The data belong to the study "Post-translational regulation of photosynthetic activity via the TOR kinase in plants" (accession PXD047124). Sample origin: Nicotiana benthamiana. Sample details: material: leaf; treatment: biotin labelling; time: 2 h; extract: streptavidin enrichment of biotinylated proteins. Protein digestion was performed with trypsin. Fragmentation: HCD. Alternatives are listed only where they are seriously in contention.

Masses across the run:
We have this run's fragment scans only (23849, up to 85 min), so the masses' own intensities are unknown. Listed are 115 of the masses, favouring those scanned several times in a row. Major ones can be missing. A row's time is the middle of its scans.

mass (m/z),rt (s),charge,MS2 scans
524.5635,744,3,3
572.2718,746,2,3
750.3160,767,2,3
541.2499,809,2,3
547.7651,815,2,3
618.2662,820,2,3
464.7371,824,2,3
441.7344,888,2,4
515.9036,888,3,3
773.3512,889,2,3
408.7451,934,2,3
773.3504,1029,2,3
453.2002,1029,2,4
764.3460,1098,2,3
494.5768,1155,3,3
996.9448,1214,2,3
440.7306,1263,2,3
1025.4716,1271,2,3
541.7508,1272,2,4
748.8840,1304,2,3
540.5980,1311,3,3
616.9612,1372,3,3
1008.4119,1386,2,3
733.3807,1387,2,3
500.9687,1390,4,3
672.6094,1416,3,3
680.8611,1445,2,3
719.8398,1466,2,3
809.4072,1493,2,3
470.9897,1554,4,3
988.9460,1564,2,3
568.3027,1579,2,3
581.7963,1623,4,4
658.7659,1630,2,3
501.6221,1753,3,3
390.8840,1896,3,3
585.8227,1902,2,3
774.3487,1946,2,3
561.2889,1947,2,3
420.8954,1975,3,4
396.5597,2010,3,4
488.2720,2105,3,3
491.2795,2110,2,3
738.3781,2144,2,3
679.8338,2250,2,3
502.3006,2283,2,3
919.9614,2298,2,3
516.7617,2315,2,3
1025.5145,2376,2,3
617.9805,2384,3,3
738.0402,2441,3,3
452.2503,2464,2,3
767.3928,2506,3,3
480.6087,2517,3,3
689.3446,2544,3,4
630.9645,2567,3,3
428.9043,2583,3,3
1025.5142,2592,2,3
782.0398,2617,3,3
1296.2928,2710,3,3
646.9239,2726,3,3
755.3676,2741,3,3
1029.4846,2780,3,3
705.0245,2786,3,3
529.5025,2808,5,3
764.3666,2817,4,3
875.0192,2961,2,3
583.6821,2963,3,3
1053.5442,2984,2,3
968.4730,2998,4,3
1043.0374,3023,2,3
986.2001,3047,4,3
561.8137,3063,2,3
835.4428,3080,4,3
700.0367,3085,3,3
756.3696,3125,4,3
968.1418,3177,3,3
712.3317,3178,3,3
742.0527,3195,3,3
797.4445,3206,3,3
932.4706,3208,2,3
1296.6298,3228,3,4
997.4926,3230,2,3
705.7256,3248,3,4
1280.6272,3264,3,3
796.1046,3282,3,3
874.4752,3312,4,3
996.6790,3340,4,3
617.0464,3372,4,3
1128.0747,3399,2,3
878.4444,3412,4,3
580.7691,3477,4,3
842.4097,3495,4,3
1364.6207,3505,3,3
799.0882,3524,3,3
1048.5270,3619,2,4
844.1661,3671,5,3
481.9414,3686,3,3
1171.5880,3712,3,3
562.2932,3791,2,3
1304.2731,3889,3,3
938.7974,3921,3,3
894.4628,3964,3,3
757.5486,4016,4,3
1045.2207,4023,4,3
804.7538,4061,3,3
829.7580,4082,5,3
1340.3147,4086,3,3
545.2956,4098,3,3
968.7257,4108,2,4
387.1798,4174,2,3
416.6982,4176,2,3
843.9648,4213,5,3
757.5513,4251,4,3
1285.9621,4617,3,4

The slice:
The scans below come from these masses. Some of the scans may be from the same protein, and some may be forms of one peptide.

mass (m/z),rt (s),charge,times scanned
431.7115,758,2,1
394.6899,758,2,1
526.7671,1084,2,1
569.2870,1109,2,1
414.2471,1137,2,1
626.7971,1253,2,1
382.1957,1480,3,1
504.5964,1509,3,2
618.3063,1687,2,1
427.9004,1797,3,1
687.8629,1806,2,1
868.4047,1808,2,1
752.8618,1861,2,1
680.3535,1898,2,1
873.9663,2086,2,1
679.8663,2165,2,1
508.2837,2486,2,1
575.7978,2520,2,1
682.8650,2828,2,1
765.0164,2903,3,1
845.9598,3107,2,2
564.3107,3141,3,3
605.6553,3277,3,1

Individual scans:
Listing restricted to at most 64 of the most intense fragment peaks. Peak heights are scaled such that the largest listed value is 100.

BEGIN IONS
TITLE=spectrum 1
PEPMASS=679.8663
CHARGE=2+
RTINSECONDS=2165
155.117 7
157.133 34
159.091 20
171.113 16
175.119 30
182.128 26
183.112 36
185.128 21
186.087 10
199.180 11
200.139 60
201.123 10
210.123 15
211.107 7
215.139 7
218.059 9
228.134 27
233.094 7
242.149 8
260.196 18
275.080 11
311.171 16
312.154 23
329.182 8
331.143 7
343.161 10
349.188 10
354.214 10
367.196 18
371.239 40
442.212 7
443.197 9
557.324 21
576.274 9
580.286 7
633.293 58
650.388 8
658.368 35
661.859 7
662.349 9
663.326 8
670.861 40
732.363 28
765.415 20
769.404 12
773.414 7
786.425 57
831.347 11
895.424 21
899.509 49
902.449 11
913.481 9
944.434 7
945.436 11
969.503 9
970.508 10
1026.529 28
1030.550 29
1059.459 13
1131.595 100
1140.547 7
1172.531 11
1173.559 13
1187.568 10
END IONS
Peak identities:
159.091: immonium W
175.119: y1
183.112: int. VT-H2O
200.139: a2
201.123: int. VT
210.123: b2-H2O
211.107: b2-NH3
228.134: b2
233.094: int. TM
242.149: int. LQ
311.171: b3-H2O
312.154: b3-NH3
329.182: b3
354.214: y3-NH3
371.239: y3
442.212: b4-H2O
443.197: b4-NH3
557.324: y4
658.368: y5
670.861: prec-H2O++
769.404: y6-NH3
786.425: y6
899.509: y7
1030.550: y8
1131.595: y9
Leading candidate: QVTMLQTWPVR (0.99)
Source protein: V-type proton ATPase catalytic subunit A (LOC104219046, A0A1U7W155, Nicotiana sylvestris)

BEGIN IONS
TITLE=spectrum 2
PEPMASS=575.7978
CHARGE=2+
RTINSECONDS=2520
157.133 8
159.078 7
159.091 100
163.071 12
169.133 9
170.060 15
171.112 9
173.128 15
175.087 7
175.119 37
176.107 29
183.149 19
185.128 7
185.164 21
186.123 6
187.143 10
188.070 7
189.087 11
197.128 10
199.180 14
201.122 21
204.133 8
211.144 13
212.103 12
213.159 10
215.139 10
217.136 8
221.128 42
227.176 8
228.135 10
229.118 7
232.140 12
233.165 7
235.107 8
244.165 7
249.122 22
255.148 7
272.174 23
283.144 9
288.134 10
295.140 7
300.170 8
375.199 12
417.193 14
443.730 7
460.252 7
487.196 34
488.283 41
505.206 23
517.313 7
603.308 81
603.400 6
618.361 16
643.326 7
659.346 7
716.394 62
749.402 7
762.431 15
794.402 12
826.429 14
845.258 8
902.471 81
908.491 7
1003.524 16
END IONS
Peak identities:
157.133: int. LA-CO
159.091: immonium W
175.119: y1
185.128: int. LA
201.122: int. ID-CO
221.128: a2
229.118: int. ID
249.122: b2
272.174: int. WI-CO
288.134: int. TW
300.170: int. WI
375.199: y3
417.193: b3-H2O
488.283: y4
603.308: y5
716.394: y6
902.471: y7
1003.524: y8
Leading candidate: FTWIDLAER (0.99)
Source protein: Chloride channel protein (LOC104213640, A0A1U7V924, Nicotiana sylvestris)

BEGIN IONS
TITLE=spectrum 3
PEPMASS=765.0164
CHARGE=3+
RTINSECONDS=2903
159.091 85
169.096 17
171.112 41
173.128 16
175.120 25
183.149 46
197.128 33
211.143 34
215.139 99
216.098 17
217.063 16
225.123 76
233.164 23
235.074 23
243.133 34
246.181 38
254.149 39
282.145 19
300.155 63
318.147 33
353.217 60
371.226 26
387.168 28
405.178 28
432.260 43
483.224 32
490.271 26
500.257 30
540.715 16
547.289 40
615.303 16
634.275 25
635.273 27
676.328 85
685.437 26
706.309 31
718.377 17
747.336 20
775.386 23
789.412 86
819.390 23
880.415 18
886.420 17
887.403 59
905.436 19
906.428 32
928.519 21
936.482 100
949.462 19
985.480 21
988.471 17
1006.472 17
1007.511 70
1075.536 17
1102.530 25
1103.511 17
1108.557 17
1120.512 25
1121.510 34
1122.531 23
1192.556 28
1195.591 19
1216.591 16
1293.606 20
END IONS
Peak identities:
159.091: immonium W
171.112: b2
246.181: y2
254.149: b3-CH4SO
318.147: b3
387.168: b4-H2O
405.178: b4
432.260: y3
500.257: b5-H2O
547.289: y4
676.328: y5
789.412: y6
936.482: y7
1007.511: y8
1108.557: y9
1195.591: y10
Leading candidate: GLM(ox)SLPADGSESTAFIEDWVK, carrying an aluminium ion in place of three protons (+23.958 Da) at an undetermined site (0.90)
Source protein: Carbonic anhydrase, chloroplastic (P27141, Nicotiana tabacum)

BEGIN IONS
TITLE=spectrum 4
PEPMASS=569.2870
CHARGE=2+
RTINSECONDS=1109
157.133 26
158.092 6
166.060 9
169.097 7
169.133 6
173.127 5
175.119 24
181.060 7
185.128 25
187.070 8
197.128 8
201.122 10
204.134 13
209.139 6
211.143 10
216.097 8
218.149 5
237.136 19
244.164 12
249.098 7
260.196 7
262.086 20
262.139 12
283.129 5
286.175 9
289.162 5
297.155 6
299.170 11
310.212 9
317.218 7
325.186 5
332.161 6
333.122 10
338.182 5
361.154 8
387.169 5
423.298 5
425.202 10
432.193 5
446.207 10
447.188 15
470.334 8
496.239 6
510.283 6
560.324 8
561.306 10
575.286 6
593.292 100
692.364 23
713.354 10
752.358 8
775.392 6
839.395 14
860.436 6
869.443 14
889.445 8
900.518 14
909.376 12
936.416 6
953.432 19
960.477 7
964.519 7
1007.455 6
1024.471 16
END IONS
Peak identities:
157.133: a2
169.097: int. PA
169.133: int. VP-CO
185.128: b2
197.128: int. VP
262.086: int. NM(ox)
262.139: y2
299.170: b3
332.161: int. PAY
333.122: int. ANM(ox)
361.154: int. NM(ox)V
425.202: y3
432.193: int. ANM(ox)V
446.207: b4
447.188: int. PAYD
496.239: y4
575.286: y5-H2O
593.292: y5
692.364: y6
775.392: y7-CH4SO
839.395: y7
889.445: y8-CH4SO
936.416: y8-NH3
953.432: y8
960.477: y9-CH4SO
1007.455: y9-NH3
1024.471: y9
Leading candidate: IANM(ox)VPAYDK (0.99)
Source protein: Carbonic anhydrase, chloroplastic (P27141, Nicotiana tabacum)

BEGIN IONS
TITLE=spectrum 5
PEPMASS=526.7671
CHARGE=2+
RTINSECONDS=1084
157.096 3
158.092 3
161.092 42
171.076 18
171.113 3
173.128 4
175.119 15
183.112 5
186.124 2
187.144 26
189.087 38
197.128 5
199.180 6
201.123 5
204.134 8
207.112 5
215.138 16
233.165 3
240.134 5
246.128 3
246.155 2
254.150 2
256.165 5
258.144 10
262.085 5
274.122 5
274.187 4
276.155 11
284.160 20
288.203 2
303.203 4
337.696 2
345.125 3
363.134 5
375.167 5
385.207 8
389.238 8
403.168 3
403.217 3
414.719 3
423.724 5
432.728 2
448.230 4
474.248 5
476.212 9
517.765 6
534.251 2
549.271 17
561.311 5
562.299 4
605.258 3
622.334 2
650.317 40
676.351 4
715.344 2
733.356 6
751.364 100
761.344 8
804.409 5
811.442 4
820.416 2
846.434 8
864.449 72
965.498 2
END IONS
Peak identities:
161.092: a2
171.076: b2-H2O
187.144: int. TL-CO
189.087: b2
197.128: int. TL-H2O
215.138: int. TL
246.128: int. C(cam)I-CO
258.144: y2-H2O
262.085: int. TC(cam)
274.122: int. C(cam)I
276.155: y2
284.160: b3-H2O
345.125: int. TTC(cam)-H2O
363.134: int. TTC(cam)
375.167: int. TC(cam)I
385.207: b4-H2O
389.238: y3
403.217: b4
423.724: y7-H2O++
432.728: y7++
474.248: y8-H2O++
517.765: prec-H2O++
549.271: y4
650.317: y5
733.356: y6-H2O
751.364: y6
846.434: y7-H2O
864.449: y7
965.498: y8
Leading candidate: STLTTC(cam)IEK (0.99)
Source protein: Thioredoxin (LOC104237099, A0A1U7XIN0, Nicotiana sylvestris)

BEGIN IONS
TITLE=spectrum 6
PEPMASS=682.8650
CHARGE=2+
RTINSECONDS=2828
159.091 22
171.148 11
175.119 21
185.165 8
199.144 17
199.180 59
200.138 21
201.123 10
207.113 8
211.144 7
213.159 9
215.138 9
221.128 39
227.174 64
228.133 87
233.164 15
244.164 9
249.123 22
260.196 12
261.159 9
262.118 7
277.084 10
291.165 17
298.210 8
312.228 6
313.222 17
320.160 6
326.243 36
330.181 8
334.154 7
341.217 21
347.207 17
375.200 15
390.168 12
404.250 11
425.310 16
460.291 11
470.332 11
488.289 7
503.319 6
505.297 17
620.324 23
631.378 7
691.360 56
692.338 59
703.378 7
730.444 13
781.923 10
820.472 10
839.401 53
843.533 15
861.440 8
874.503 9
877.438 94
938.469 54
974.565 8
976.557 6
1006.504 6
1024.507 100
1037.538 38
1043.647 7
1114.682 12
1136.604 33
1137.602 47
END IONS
Peak identities:
159.091: immonium W
200.138: a3
228.133: b3
291.165: y3
313.222: a4
341.217: b4
404.250: y4
460.291: a5
488.289: b5
505.297: y5
620.324: y6
691.360: y7
877.438: y8
1006.504: y9-H2O
1024.507: y9
Leading candidate: GGIIFWADTLGSK (0.99)
Source protein: Glyoxysomal fatty acid beta-oxidation multifunctional protein MFP-a (LOC104220198, A0A1U7VWJ8, Nicotiana sylvestris)
Probable second peptide in the scan: LIVVVFPSFGER/2 at m/z 681.89, with y1 175.119, b2 227.174, b3 326.243, b4 425.310, y6 692.338, y7 839.401, y8 938.469, y9 1037.538, y10 1136.604

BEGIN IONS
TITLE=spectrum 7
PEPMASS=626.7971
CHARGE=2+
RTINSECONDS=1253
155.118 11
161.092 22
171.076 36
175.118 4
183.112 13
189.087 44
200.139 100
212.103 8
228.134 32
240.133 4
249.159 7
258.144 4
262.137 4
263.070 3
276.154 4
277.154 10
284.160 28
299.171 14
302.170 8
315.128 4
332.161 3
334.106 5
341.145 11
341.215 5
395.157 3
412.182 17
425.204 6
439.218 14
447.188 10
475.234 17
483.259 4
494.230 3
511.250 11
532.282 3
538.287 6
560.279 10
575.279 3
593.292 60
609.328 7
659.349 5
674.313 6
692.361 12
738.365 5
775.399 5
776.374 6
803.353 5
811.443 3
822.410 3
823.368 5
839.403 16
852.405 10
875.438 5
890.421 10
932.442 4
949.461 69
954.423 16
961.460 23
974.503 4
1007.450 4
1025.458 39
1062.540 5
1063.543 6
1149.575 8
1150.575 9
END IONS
Compared with scan 4, the neutral mass is about 115.02 Da heavier. Recurring here: that scan's y2, y3, y5, y6 and y7.
Peak identities:
200.139: a2
228.134: b2
262.137: y2
299.171: b3
332.161: int. PAY
334.106: int. AN(deam)M(ox)
425.204: y3
447.188: int. IAN(deam)M(ox)
575.279: y5-H2O
593.292: y5
692.361: y6
775.399: y7-CH4SO
839.403: y7
890.421: y8-CH4SO
954.423: y8
961.460: y9-CH4SO
1007.450: y9-H2O
1025.458: y9
Leading candidate: NIAN(deam)M(ox)VPAYDK (0.99)
Source protein: Carbonic anhydrase, chloroplastic (P27141, Nicotiana tabacum)

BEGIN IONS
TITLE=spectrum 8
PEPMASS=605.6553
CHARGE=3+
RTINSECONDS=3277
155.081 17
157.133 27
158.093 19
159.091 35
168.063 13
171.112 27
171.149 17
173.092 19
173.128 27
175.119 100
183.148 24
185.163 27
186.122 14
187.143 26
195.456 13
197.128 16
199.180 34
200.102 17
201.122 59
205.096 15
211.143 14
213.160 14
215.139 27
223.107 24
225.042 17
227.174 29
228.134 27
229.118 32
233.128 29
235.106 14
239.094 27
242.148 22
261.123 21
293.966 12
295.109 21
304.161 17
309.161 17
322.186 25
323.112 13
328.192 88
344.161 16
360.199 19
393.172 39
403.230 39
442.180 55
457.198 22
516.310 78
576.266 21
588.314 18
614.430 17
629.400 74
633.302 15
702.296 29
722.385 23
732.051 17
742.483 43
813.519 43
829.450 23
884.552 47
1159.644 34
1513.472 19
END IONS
Peak identities:
158.093: y1-NH3
175.119: y1
295.109: b2
304.161: y2
403.230: y3
442.180: b3
516.310: y4
629.400: y5
702.296: b5
742.483: y6
813.519: y7
884.552: y8
Leading candidate: M(ox)FFPYTQAALLLVER (0.99)
Source protein: Glyoxysomal fatty acid beta-oxidation multifunctional protein MFP-a (LOC104220198, A0A1U7VWJ8, Nicotiana sylvestris)

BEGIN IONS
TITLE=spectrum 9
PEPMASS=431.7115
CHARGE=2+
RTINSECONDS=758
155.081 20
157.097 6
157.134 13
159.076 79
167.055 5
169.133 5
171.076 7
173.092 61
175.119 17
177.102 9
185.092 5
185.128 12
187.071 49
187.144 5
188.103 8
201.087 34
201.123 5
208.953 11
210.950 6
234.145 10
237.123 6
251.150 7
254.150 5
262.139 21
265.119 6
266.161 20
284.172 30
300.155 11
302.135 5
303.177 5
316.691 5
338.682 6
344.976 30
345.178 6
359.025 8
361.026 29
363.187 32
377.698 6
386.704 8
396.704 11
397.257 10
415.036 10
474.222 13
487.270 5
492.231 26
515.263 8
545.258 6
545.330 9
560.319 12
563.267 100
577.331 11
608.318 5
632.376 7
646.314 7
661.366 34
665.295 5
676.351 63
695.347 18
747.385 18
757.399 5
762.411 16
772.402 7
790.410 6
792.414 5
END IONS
Peak identities:
157.134: int. AL-CO
159.076: a2
185.128: int. AL
187.071: b2
262.139: y2
300.155: b3
338.682: y6++
345.178: y3-H2O
363.187: y3
474.222: y4-H2O
492.231: y4
545.258: y5-H2O
563.267: y5
676.351: y6
747.385: y7
Leading candidate: DALAETDK (0.99)
Source protein: V-type proton ATPase catalytic subunit A (LOC104219046, A0A1U7W155, Nicotiana sylvestris)
Probable second peptide in the scan: AETYLHK/2 at m/z 431.23, with b2 201.087, y2 284.172, b3 302.135, y3 397.257, y4 560.319, y5 661.366, y6 790.410

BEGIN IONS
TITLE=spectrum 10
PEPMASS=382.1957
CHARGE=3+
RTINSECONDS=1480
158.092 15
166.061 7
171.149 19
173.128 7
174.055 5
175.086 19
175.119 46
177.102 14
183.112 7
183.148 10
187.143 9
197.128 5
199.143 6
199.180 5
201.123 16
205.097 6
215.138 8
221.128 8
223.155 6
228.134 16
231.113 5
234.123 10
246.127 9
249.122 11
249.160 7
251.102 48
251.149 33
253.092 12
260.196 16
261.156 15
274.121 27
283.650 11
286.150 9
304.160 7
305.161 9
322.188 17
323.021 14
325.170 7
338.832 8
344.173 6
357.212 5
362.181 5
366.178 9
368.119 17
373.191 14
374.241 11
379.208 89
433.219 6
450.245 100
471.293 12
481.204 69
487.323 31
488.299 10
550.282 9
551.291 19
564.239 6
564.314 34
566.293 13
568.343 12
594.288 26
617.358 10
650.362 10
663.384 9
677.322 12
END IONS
Peak identities:
158.092: y1-NH3
175.119: y1
177.102: int. GF-CO
187.143: int. LT-CO
197.128: int. LT-H2O
205.097: int. GF
215.138: int. LT
223.155: a2
251.149: b2
253.092: int. HD
305.161: y2-NH3
322.188: y2
362.181: y3-NH3
366.178: b3
368.119: int. HDD
379.208: y3
433.219: y4-NH3
450.245: y4
481.204: b4
551.291: y5
566.293: a5
594.288: b5
677.322: b6-H2O
Leading candidate: LHDDLTAGFR (0.99)
Source protein: V-type proton ATPase catalytic subunit A (LOC104219046, A0A1U7W155, Nicotiana sylvestris)

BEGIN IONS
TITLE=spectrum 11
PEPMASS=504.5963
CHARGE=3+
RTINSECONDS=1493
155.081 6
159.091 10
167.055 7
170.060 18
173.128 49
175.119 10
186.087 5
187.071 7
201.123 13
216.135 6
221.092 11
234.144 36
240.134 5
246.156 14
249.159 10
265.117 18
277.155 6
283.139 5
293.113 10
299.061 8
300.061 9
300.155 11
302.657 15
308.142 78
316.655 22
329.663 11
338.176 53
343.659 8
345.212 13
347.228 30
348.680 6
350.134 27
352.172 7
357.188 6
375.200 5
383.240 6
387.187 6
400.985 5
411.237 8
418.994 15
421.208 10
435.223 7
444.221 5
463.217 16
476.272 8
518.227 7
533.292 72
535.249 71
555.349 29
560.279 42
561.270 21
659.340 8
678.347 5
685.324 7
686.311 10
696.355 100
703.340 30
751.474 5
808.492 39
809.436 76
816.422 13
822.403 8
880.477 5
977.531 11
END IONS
Peak identities:
173.128: int. LS-CO
187.071: int. GE
201.123: int. LS
216.135: y2-H2O
221.092: int. YG
234.144: y2
249.159: int. LY-CO
265.117: a2
277.155: int. LY
283.139: int. NPA
293.113: b2
300.155: int. GEL
308.142: b5-NH3++
316.655: b5++
343.659: b6-NH3++
347.228: y3
348.680: y6++
350.134: int. YGE
352.172: b6++
387.187: int. GELS
411.237: int. KNPA
421.208: b3
463.217: int. LYGE
476.272: y4
518.227: b4-NH3
533.292: y5
535.249: b4
678.347: y6-H2O
685.324: b6-H2O
686.311: b6-NH3
696.355: y6
703.340: b6
809.436: y7
816.422: b7
880.477: y8
977.531: y9
Leading candidate: YEKNPALYGELSK (0.99)
Source protein: Carbonic anhydrase, chloroplastic (P27141, Nicotiana tabacum)

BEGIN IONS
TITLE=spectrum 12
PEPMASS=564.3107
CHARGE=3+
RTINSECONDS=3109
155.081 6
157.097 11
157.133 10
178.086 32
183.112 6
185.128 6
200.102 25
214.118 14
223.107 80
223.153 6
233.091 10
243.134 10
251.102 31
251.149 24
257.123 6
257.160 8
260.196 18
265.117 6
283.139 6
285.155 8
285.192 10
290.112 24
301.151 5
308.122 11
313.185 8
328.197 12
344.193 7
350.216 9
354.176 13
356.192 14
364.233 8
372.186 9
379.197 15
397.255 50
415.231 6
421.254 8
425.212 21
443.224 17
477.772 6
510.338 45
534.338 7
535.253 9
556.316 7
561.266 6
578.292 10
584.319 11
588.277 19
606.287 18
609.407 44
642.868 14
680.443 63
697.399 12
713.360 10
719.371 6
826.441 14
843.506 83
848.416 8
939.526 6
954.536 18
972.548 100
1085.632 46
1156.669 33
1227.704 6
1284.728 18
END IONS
Peak identities:
157.097: int. GV
157.133: int. AI-CO
185.128: int. AI
200.102: int. GAA
214.118: int. GVG
223.107: a2
223.153: int. LH-CO
233.091: b2-H2O
243.134: int. IE
251.102: b2
251.149: int. LH
260.196: y2
285.155: int. GVGA
290.112: b3-H2O
301.151: int. SGVG
308.122: b3
313.185: int. GAAI
350.216: int. VLH
364.233: int. LHL
397.255: y3
421.254: int. AVLH
477.772: y8-H2O++
510.338: y4
535.253: b6
578.292: a7
588.277: b7-H2O
606.287: b7
609.407: y5
642.868: y12++
680.443: y6
719.371: b8
843.506: y7
848.416: b9
954.536: y8-H2O
972.548: y8
1085.632: y9
1156.669: y10
1227.704: y11
1284.728: y12
Leading candidate: YSGVGAAIEYAVLHLK (0.99)
Source protein: Carbonic anhydrase, chloroplastic (P27141, Nicotiana tabacum)

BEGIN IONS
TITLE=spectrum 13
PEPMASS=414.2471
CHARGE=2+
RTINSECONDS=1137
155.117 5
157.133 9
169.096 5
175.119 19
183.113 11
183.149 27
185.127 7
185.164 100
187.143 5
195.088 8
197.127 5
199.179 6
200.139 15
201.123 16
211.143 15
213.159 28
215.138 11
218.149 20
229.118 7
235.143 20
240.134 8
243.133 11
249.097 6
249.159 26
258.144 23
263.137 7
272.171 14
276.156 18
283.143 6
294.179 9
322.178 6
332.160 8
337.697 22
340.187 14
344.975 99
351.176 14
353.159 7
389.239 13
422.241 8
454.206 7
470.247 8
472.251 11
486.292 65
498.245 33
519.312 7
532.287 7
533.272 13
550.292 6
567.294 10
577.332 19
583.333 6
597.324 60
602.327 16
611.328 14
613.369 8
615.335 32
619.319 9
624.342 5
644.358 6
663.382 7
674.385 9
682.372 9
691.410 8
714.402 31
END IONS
Peak identities:
185.164: a2
213.159: b2
258.144: y2-H2O
276.156: y2
322.178: int. EPL-H2O
340.187: int. EPL
389.239: y3
486.292: y4
597.324: y5-H2O
615.335: y5
714.402: y6
Leading candidate: LVEPLEK (0.98)
Source protein: oligopeptidase A (LOC104245923, A0A1U7YL20, Nicotiana sylvestris)

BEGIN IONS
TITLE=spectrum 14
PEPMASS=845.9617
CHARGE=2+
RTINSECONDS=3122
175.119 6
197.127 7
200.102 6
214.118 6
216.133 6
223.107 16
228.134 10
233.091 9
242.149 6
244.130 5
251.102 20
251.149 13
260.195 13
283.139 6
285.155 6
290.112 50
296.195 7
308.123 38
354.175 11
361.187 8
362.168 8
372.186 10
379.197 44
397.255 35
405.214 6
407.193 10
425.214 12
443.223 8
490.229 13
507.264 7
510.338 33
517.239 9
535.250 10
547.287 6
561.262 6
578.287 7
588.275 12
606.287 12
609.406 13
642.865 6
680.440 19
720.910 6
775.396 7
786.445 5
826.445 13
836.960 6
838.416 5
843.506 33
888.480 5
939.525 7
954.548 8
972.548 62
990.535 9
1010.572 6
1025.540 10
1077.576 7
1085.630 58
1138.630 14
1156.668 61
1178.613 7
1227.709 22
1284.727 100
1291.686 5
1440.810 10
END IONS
Same neutral mass as scan 12, at another charge and at about the same time. The peaks in common include that scan's y6, y7, y8, y9, y10, y11, y12 and y12++.
Peak identities:
200.102: int. GAA
214.118: int. GVG
223.107: a2
228.134: int. VGA
233.091: b2-H2O
244.130: int. SGV
251.102: b2
251.149: int. LH
260.195: y2
285.155: int. GVGA
290.112: b3-H2O
308.123: b3
379.197: a4
397.255: y3
407.193: b4
510.338: y4
517.239: b6-H2O
535.250: b6
578.287: a7
588.275: b7-H2O
606.287: b7
609.406: y5
642.865: y12++
680.440: y6
720.910: y14++
836.960: prec-H2O++
843.506: y7
972.548: y8
1085.630: y9
1156.668: y10
1227.709: y11
1284.727: y12
1440.810: y14
Leading candidate: YSGVGAAIEYAVLHLK (0.99)
Source protein: Carbonic anhydrase, chloroplastic (P27141, Nicotiana tabacum)

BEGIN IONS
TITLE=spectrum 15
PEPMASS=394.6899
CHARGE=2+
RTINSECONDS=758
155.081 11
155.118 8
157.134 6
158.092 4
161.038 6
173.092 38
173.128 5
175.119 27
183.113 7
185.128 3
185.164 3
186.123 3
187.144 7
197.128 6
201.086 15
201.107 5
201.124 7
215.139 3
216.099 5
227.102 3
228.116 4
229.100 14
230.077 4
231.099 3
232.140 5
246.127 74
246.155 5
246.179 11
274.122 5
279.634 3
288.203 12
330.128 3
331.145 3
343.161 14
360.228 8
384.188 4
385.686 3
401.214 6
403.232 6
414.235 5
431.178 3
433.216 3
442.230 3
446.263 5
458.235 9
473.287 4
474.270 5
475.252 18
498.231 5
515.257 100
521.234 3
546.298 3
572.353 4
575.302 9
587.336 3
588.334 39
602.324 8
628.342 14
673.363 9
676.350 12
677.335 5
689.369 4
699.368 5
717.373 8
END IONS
Peak identities:
158.092: y1-NH3
175.119: y1
246.127: a2
274.122: b2
331.145: b3
384.188: y3-NH3
385.686: prec-H2O++
401.214: y3
458.235: y4
498.231: y5-NH3
515.257: y5
628.342: y6
Leading candidate: C(cam)LGGPER (0.99)
Source protein: V-type proton ATPase catalytic subunit A (LOC104219046, A0A1U7W155, Nicotiana sylvestris)

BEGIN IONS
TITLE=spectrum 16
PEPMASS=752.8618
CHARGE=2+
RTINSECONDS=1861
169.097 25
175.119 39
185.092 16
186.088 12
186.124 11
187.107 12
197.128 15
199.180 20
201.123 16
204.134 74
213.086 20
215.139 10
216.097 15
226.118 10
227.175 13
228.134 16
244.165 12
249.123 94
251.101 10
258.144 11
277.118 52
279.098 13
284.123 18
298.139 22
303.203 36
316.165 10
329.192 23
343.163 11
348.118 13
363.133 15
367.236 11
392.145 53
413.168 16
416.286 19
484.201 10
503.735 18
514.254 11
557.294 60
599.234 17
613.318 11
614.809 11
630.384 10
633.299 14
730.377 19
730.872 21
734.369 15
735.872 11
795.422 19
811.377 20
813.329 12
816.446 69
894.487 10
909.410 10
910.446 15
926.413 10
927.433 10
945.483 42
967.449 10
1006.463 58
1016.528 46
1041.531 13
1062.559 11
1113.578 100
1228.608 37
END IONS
Peak identities:
169.097: int. PA
185.092: int. DP-CO
186.124: y2-H2O
187.107: y2-NH3
204.134: y2
213.086: int. DP
249.123: a2
277.118: b2
284.123: int. DPA
298.139: int. PAE
303.203: y3
392.145: b3
413.168: int. EDPA
416.286: y4
484.201: int. PAEGE
557.294: y11++
599.234: int. PAEGED
614.809: y12++
630.384: y6
816.446: y8
945.483: y9
1016.528: y10
1113.578: y11
1228.608: y12
Leading candidate: FEDPAEGEDVLVGK (0.99)
Source protein: V-type proton ATPase catalytic subunit A (LOC104219046, A0A1U7W155, Nicotiana sylvestris)

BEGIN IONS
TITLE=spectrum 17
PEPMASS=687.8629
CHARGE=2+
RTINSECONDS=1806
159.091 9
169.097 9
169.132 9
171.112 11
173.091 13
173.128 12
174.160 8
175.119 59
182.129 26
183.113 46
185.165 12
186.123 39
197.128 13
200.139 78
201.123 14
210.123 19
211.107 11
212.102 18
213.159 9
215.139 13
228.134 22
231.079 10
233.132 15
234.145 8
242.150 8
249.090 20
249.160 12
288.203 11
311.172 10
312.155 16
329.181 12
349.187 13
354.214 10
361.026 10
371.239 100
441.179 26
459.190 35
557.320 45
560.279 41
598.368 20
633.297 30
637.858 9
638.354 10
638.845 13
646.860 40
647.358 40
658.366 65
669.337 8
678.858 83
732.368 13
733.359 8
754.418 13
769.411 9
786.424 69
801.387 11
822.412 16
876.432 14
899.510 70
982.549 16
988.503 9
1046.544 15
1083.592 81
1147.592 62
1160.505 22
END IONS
Compared with scan 1, this peptide measures about 15.99 Da heavier. Recurring here: that scan's b2, b3, y1, y3, y4, y5, y6 and y7. Shifted by that mass: that scan's y8 to 1046.544, y9 to 1147.592.
Peak identities:
159.091: immonium W
169.132: int. PV-CO
173.128: int. VT-CO
175.119: y1
183.113: int. VT-H2O
197.128: int. PV
200.139: a2
201.123: int. VT
210.123: b2-H2O
211.107: b2-NH3
228.134: b2
231.079: int. TM(ox)-H2O
242.150: int. LQ
249.090: int. TM(ox)
311.172: b3-H2O
312.155: b3-NH3
329.181: b3
354.214: y3-NH3
371.239: y3
459.190: b4-NH3
557.320: y4
658.366: y5
678.858: prec-H2O++
786.424: y6
801.387: b7-NH3
899.510: y7
982.549: y8-CH4SO
1046.544: y8
1083.592: y9-CH4SO
1147.592: y9
Leading candidate: QVTM(ox)LQTWPVR (0.99)
Source protein: V-type proton ATPase catalytic subunit A (LOC104219046, A0A1U7W155, Nicotiana sylvestris)

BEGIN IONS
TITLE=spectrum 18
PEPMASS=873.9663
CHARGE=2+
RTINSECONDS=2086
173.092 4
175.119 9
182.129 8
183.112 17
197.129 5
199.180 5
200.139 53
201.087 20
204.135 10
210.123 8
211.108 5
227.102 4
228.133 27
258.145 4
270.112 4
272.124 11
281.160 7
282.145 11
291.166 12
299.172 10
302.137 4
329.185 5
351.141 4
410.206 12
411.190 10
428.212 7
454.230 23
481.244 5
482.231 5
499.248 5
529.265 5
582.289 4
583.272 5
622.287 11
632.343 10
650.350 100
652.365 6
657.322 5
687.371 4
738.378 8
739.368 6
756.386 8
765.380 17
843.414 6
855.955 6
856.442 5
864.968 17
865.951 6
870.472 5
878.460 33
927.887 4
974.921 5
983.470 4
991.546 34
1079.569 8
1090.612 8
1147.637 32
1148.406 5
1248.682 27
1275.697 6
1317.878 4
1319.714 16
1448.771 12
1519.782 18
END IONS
Peak identities:
173.092: int. AT
197.129: int. PV
200.139: a2
201.087: int. AE
204.135: y2
210.123: b2-H2O
211.108: b2-NH3
228.133: b2
258.145: int. TGV
272.124: int. AEA
281.160: b3-H2O
282.145: b3-NH3
291.166: y3
299.172: b3
410.206: b4-H2O
411.190: b4-NH3
428.212: b4
454.230: y4
481.244: b5-H2O
482.231: b5-NH3
499.248: b5
582.289: b6-H2O
583.272: b6-NH3
632.343: y6-H2O
650.350: y6
657.322: b7
738.378: b8-H2O
739.368: b8-NH3
756.386: b8
765.380: y7
864.968: prec-H2O++
878.460: y8
991.546: y9
1079.569: b11-H2O
1090.612: y10
1147.637: y11
1248.682: y12
1275.697: b13-H2O
1319.714: y13
1448.771: y14
1519.782: y15
Leading candidate: QVAEATGVILDPVYSGK (0.99)
Source protein: D-cysteine desulfhydrase (LOC104213612, A0A1U7VGI2, Nicotiana sylvestris)

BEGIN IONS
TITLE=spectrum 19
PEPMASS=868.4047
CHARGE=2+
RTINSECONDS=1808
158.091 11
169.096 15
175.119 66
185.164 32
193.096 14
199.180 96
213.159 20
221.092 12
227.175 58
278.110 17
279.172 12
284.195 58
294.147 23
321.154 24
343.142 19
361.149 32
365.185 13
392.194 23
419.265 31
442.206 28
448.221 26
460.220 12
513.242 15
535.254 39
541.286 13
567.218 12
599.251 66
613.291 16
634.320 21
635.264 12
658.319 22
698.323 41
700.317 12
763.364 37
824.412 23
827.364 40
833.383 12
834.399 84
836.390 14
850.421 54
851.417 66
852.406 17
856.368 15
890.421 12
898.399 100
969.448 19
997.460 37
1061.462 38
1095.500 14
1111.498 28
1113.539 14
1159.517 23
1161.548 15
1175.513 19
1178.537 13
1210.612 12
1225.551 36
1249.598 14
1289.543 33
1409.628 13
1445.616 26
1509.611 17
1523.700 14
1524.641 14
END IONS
Peak identities:
199.180: a2
227.175: b2
284.195: b3
294.147: y2
365.185: y3
448.221: y4-CH4SO
535.254: y5-CH4SO
599.251: y5
634.320: y6-CH4SO
658.319: b6-NH3
698.323: y6
763.364: y7-CH4SO
827.364: y7
834.399: y8-CH4SO
898.399: y8
997.460: y9-CH4SO
1061.462: y9
1175.513: y10
1225.551: y11-CH4SO
1289.543: y11
Leading candidate: LLGYNNYAEVSM(ox)AM(ox)K (0.99)
Source protein: oligopeptidase A (LOC104245923, A0A1U7YL20, Nicotiana sylvestris)

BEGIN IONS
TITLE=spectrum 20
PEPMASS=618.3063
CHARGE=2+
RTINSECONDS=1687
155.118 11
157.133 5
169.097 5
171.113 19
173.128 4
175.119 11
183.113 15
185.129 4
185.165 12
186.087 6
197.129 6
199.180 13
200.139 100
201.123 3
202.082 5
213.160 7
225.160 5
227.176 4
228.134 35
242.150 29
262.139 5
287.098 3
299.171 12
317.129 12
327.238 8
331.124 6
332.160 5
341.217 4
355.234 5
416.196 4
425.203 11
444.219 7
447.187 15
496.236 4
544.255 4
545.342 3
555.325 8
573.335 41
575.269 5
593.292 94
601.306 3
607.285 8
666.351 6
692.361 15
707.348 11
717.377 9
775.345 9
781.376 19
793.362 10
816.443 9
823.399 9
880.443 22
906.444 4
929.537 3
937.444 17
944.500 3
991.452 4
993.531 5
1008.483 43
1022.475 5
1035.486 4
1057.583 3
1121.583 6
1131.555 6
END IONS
Relative to scan 7, this peptide measures about 16.98 Da lighter. Recurring here: scan 7's b2, b3, y2, y3, y5 and y6. Moved by the same mass: scan 7's y8 to 937.444, y9 to 1008.483.
Peak identities:
157.133: int. IA-CO
169.097: int. PA
185.129: int. IA
186.087: int. AN
197.129: int. VP
200.139: a2
228.134: b2
262.139: y2
299.171: b3
317.129: int. ANM
332.160: int. PAY
416.196: int. ANMV
425.203: y3
447.187: int. PAYD
496.236: y4
544.255: b5
593.292: y5
692.361: y6
823.399: y7
937.444: y8
991.452: y9-NH3
1008.483: y9
Leading candidate: NIANMVPAYDK (0.99)
Source protein: Carbonic anhydrase, chloroplastic (P27141, Nicotiana tabacum)
Probable second peptide in the scan: LGALVDTM(ox)SALK/2 at m/z 617.84, with b2 171.113, b3 242.150, b4 355.234, y6 666.351, y7 781.376, y8 880.443, y9 993.531, y11 1121.583

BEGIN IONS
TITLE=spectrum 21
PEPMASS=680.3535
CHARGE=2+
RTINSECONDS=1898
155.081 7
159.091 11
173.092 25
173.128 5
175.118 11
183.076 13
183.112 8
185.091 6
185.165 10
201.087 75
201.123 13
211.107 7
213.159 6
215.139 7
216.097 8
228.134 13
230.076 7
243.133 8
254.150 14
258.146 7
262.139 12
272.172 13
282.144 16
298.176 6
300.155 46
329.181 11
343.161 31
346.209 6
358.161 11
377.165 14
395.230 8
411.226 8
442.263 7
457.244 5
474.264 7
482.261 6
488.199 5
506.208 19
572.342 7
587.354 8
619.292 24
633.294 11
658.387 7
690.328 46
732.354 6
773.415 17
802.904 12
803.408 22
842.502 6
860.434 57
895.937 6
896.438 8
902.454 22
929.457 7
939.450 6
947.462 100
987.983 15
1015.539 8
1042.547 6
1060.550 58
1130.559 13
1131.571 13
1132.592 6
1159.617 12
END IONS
Peak identities:
173.092: a2
173.128: int. LS-CO
183.076: b2-H2O
183.112: int. LS-H2O
185.165: int. VL-CO
201.087: b2
201.123: int. LS
213.159: int. VL
215.139: int. LE-CO
243.133: int. LE
258.146: int. LSG
262.139: y2
282.144: b3-H2O
300.155: b3
329.181: int. SGIA
358.161: int. LED
377.165: y3
395.230: b4-H2O
482.261: b5-H2O
488.199: y4-H2O
506.208: y4
619.292: y5
690.328: y6
803.408: y7
860.434: y8
929.457: y9-H2O
947.462: y9
1042.547: y10-H2O
1060.550: y10
1159.617: y11
Leading candidate: EAVLSGIALEDDK (0.99)
Source protein: oligopeptidase A (LOC104245923, A0A1U7YL20, Nicotiana sylvestris)
Probable second peptide in the scan: LNDLEDALQQAK/2 at m/z 679.35, with b2 228.134, b3 343.161, y3 346.209, y4 474.264, y5 587.354, y6 658.387, y7 773.415, y8 902.454, y9 1015.539, y10 1130.559

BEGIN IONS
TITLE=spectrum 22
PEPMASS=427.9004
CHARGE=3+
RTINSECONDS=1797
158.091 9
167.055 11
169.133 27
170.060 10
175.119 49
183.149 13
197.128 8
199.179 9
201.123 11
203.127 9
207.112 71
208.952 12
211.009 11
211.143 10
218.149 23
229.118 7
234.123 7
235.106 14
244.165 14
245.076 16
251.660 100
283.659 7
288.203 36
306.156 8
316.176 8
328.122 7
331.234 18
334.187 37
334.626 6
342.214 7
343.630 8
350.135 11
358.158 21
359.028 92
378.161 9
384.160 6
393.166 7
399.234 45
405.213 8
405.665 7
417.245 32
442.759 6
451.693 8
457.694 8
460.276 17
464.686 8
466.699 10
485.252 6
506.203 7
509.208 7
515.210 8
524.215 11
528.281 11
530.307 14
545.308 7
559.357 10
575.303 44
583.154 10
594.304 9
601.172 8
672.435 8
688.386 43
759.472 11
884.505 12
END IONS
Peak identities:
197.128: b2-CH4SO
201.123: y2-NH3
218.149: y2
331.234: y3
334.187: b3-CH4SO
442.759: y8++
460.276: y4
530.307: b5-CH4SO
575.303: y5
594.304: b5
688.386: y6
884.505: y8
Leading candidate: M(ox)IHPVIDELAK (0.99)
Source protein: Thioredoxin (LOC104237099, A0A1U7XIN0, Nicotiana sylvestris)

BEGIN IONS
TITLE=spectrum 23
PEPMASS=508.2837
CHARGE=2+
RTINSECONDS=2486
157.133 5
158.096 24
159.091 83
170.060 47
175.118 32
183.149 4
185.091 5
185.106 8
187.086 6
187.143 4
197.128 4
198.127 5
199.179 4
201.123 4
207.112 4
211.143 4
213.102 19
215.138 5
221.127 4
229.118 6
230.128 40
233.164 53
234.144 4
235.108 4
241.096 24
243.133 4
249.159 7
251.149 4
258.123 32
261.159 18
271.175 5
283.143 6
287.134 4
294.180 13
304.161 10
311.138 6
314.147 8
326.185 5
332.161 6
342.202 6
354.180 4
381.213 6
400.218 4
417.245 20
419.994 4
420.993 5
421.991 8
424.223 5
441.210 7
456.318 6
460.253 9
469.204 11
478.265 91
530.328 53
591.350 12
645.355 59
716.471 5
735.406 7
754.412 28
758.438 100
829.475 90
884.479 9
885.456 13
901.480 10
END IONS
Peak identities:
159.091: immonium W
175.118: y1
201.123: int. LD-CO
215.138: int. LE-CO
229.118: int. LD
230.128: a2
243.133: int. LE
258.123: b2
287.134: y2-NH3
304.161: y2
342.202: int. LDI
400.218: y3-NH3
417.245: y3
530.328: y4
645.355: y5
758.438: y6
829.475: y7
Leading candidate: WALDILER (0.99)
Source protein: Glyoxysomal fatty acid beta-oxidation multifunctional protein MFP-a (LOC104220198, A0A1U7VWJ8, Nicotiana sylvestris)

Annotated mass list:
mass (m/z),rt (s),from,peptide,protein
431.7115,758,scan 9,DALAETDK,V-type proton ATPase catalytic subunit A (A0A1U7W155)
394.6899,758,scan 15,C(cam)LGGPER,V-type proton ATPase catalytic subunit A (A0A1U7W155)
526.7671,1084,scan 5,STLTTC(cam)IEK,Thioredoxin (A0A1U7XIN0)
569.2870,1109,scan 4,IANM(ox)VPAYDK,"Carbonic anhydrase, chloroplastic (P27141)"
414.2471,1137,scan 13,LVEPLEK,oligopeptidase A (A0A1U7YL20)
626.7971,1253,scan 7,NIAN(deam)M(ox)VPAYDK,"Carbonic anhydrase, chloroplastic (P27141)"
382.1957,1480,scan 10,LHDDLTAGFR,V-type proton ATPase catalytic subunit A (A0A1U7W155)
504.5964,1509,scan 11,YEKNPALYGELSK,"Carbonic anhydrase, chloroplastic (P27141)"
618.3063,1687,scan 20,NIANMVPAYDK,"Carbonic anhydrase, chloroplastic (P27141)"
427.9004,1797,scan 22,M(ox)IHPVIDELAK,Thioredoxin (A0A1U7XIN0)
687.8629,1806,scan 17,QVTM(ox)LQTWPVR,V-type proton ATPase catalytic subunit A (A0A1U7W155)
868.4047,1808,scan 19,LLGYNNYAEVSM(ox)AM(ox)K,oligopeptidase A (A0A1U7YL20)
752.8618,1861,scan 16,FEDPAEGEDVLVGK,V-type proton ATPase catalytic subunit A (A0A1U7W155)
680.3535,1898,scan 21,EAVLSGIALEDDK,oligopeptidase A (A0A1U7YL20)
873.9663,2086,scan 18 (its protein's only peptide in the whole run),QVAEATGVILDPVYSGK,D-cysteine desulfhydrase (A0A1U7VGI2) (rests on one peptide)
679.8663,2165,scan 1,QVTMLQTWPVR,V-type proton ATPase catalytic subunit A (A0A1U7W155)
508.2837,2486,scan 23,WALDILER,Glyoxysomal fatty acid beta-oxidation multifunctional protein MFP-a (A0A1U7VWJ8)
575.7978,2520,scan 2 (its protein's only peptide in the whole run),FTWIDLAER,Chloride channel protein (A0A1U7V924) (rests on one peptide)
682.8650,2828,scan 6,GGIIFWADTLGSK,Glyoxysomal fatty acid beta-oxidation multifunctional protein MFP-a (A0A1U7VWJ8)
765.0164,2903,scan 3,"GLM(ox)SLPADGSESTAFIEDWVK and an aluminium ion in place of three protons (+23.958 Da), position not fixed by the fragments","Carbonic anhydrase, chloroplastic (P27141)"
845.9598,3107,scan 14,YSGVGAAIEYAVLHLK,"Carbonic anhydrase, chloroplastic (P27141)"
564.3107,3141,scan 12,YSGVGAAIEYAVLHLK,"Carbonic anhydrase, chloroplastic (P27141)"
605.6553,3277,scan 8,M(ox)FFPYTQAALLLVER,Glyoxysomal fatty acid beta-oxidation multifunctional protein MFP-a (A0A1U7VWJ8)

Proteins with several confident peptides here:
- Scans 1, 9, 10, 15, 16 and 17: 5 peptides of V-type proton ATPase catalytic subunit A (LOC104219046, A0A1U7W155, Nicotiana sylvestris). These scans cover residues 204-214, 397-403, 502-509, 590-603 and 607-616 of its 623 residues.
- Scans 3, 4, 7, 11, 12, 14 and 20: 5 peptides of Carbonic anhydrase, chloroplastic (P27141, Nicotiana tabacum). These scans cover residues 129-141, 175-185, 188-203 and 220-240 of its 321 residues.
- Scans 5 and 22: 2 peptides of Thioredoxin (LOC104237099, A0A1U7XIN0, Nicotiana sylvestris). These scans cover residues 112-122 and 172-180 of its 182 residues.
- Scans 6, 8 and 23: 3 peptides of Glyoxysomal fatty acid beta-oxidation multifunctional protein MFP-a (LOC104220198, A0A1U7VWJ8, Nicotiana sylvestris). These scans cover residues 200-207, 501-515 and 669-681 of its 725 residues.
- Scans 13, 19 and 21: 3 peptides of oligopeptidase A (LOC104245923, A0A1U7YL20, Nicotiana sylvestris). These scans cover residues 140-146, 224-236 and 362-376 of its 785 residues.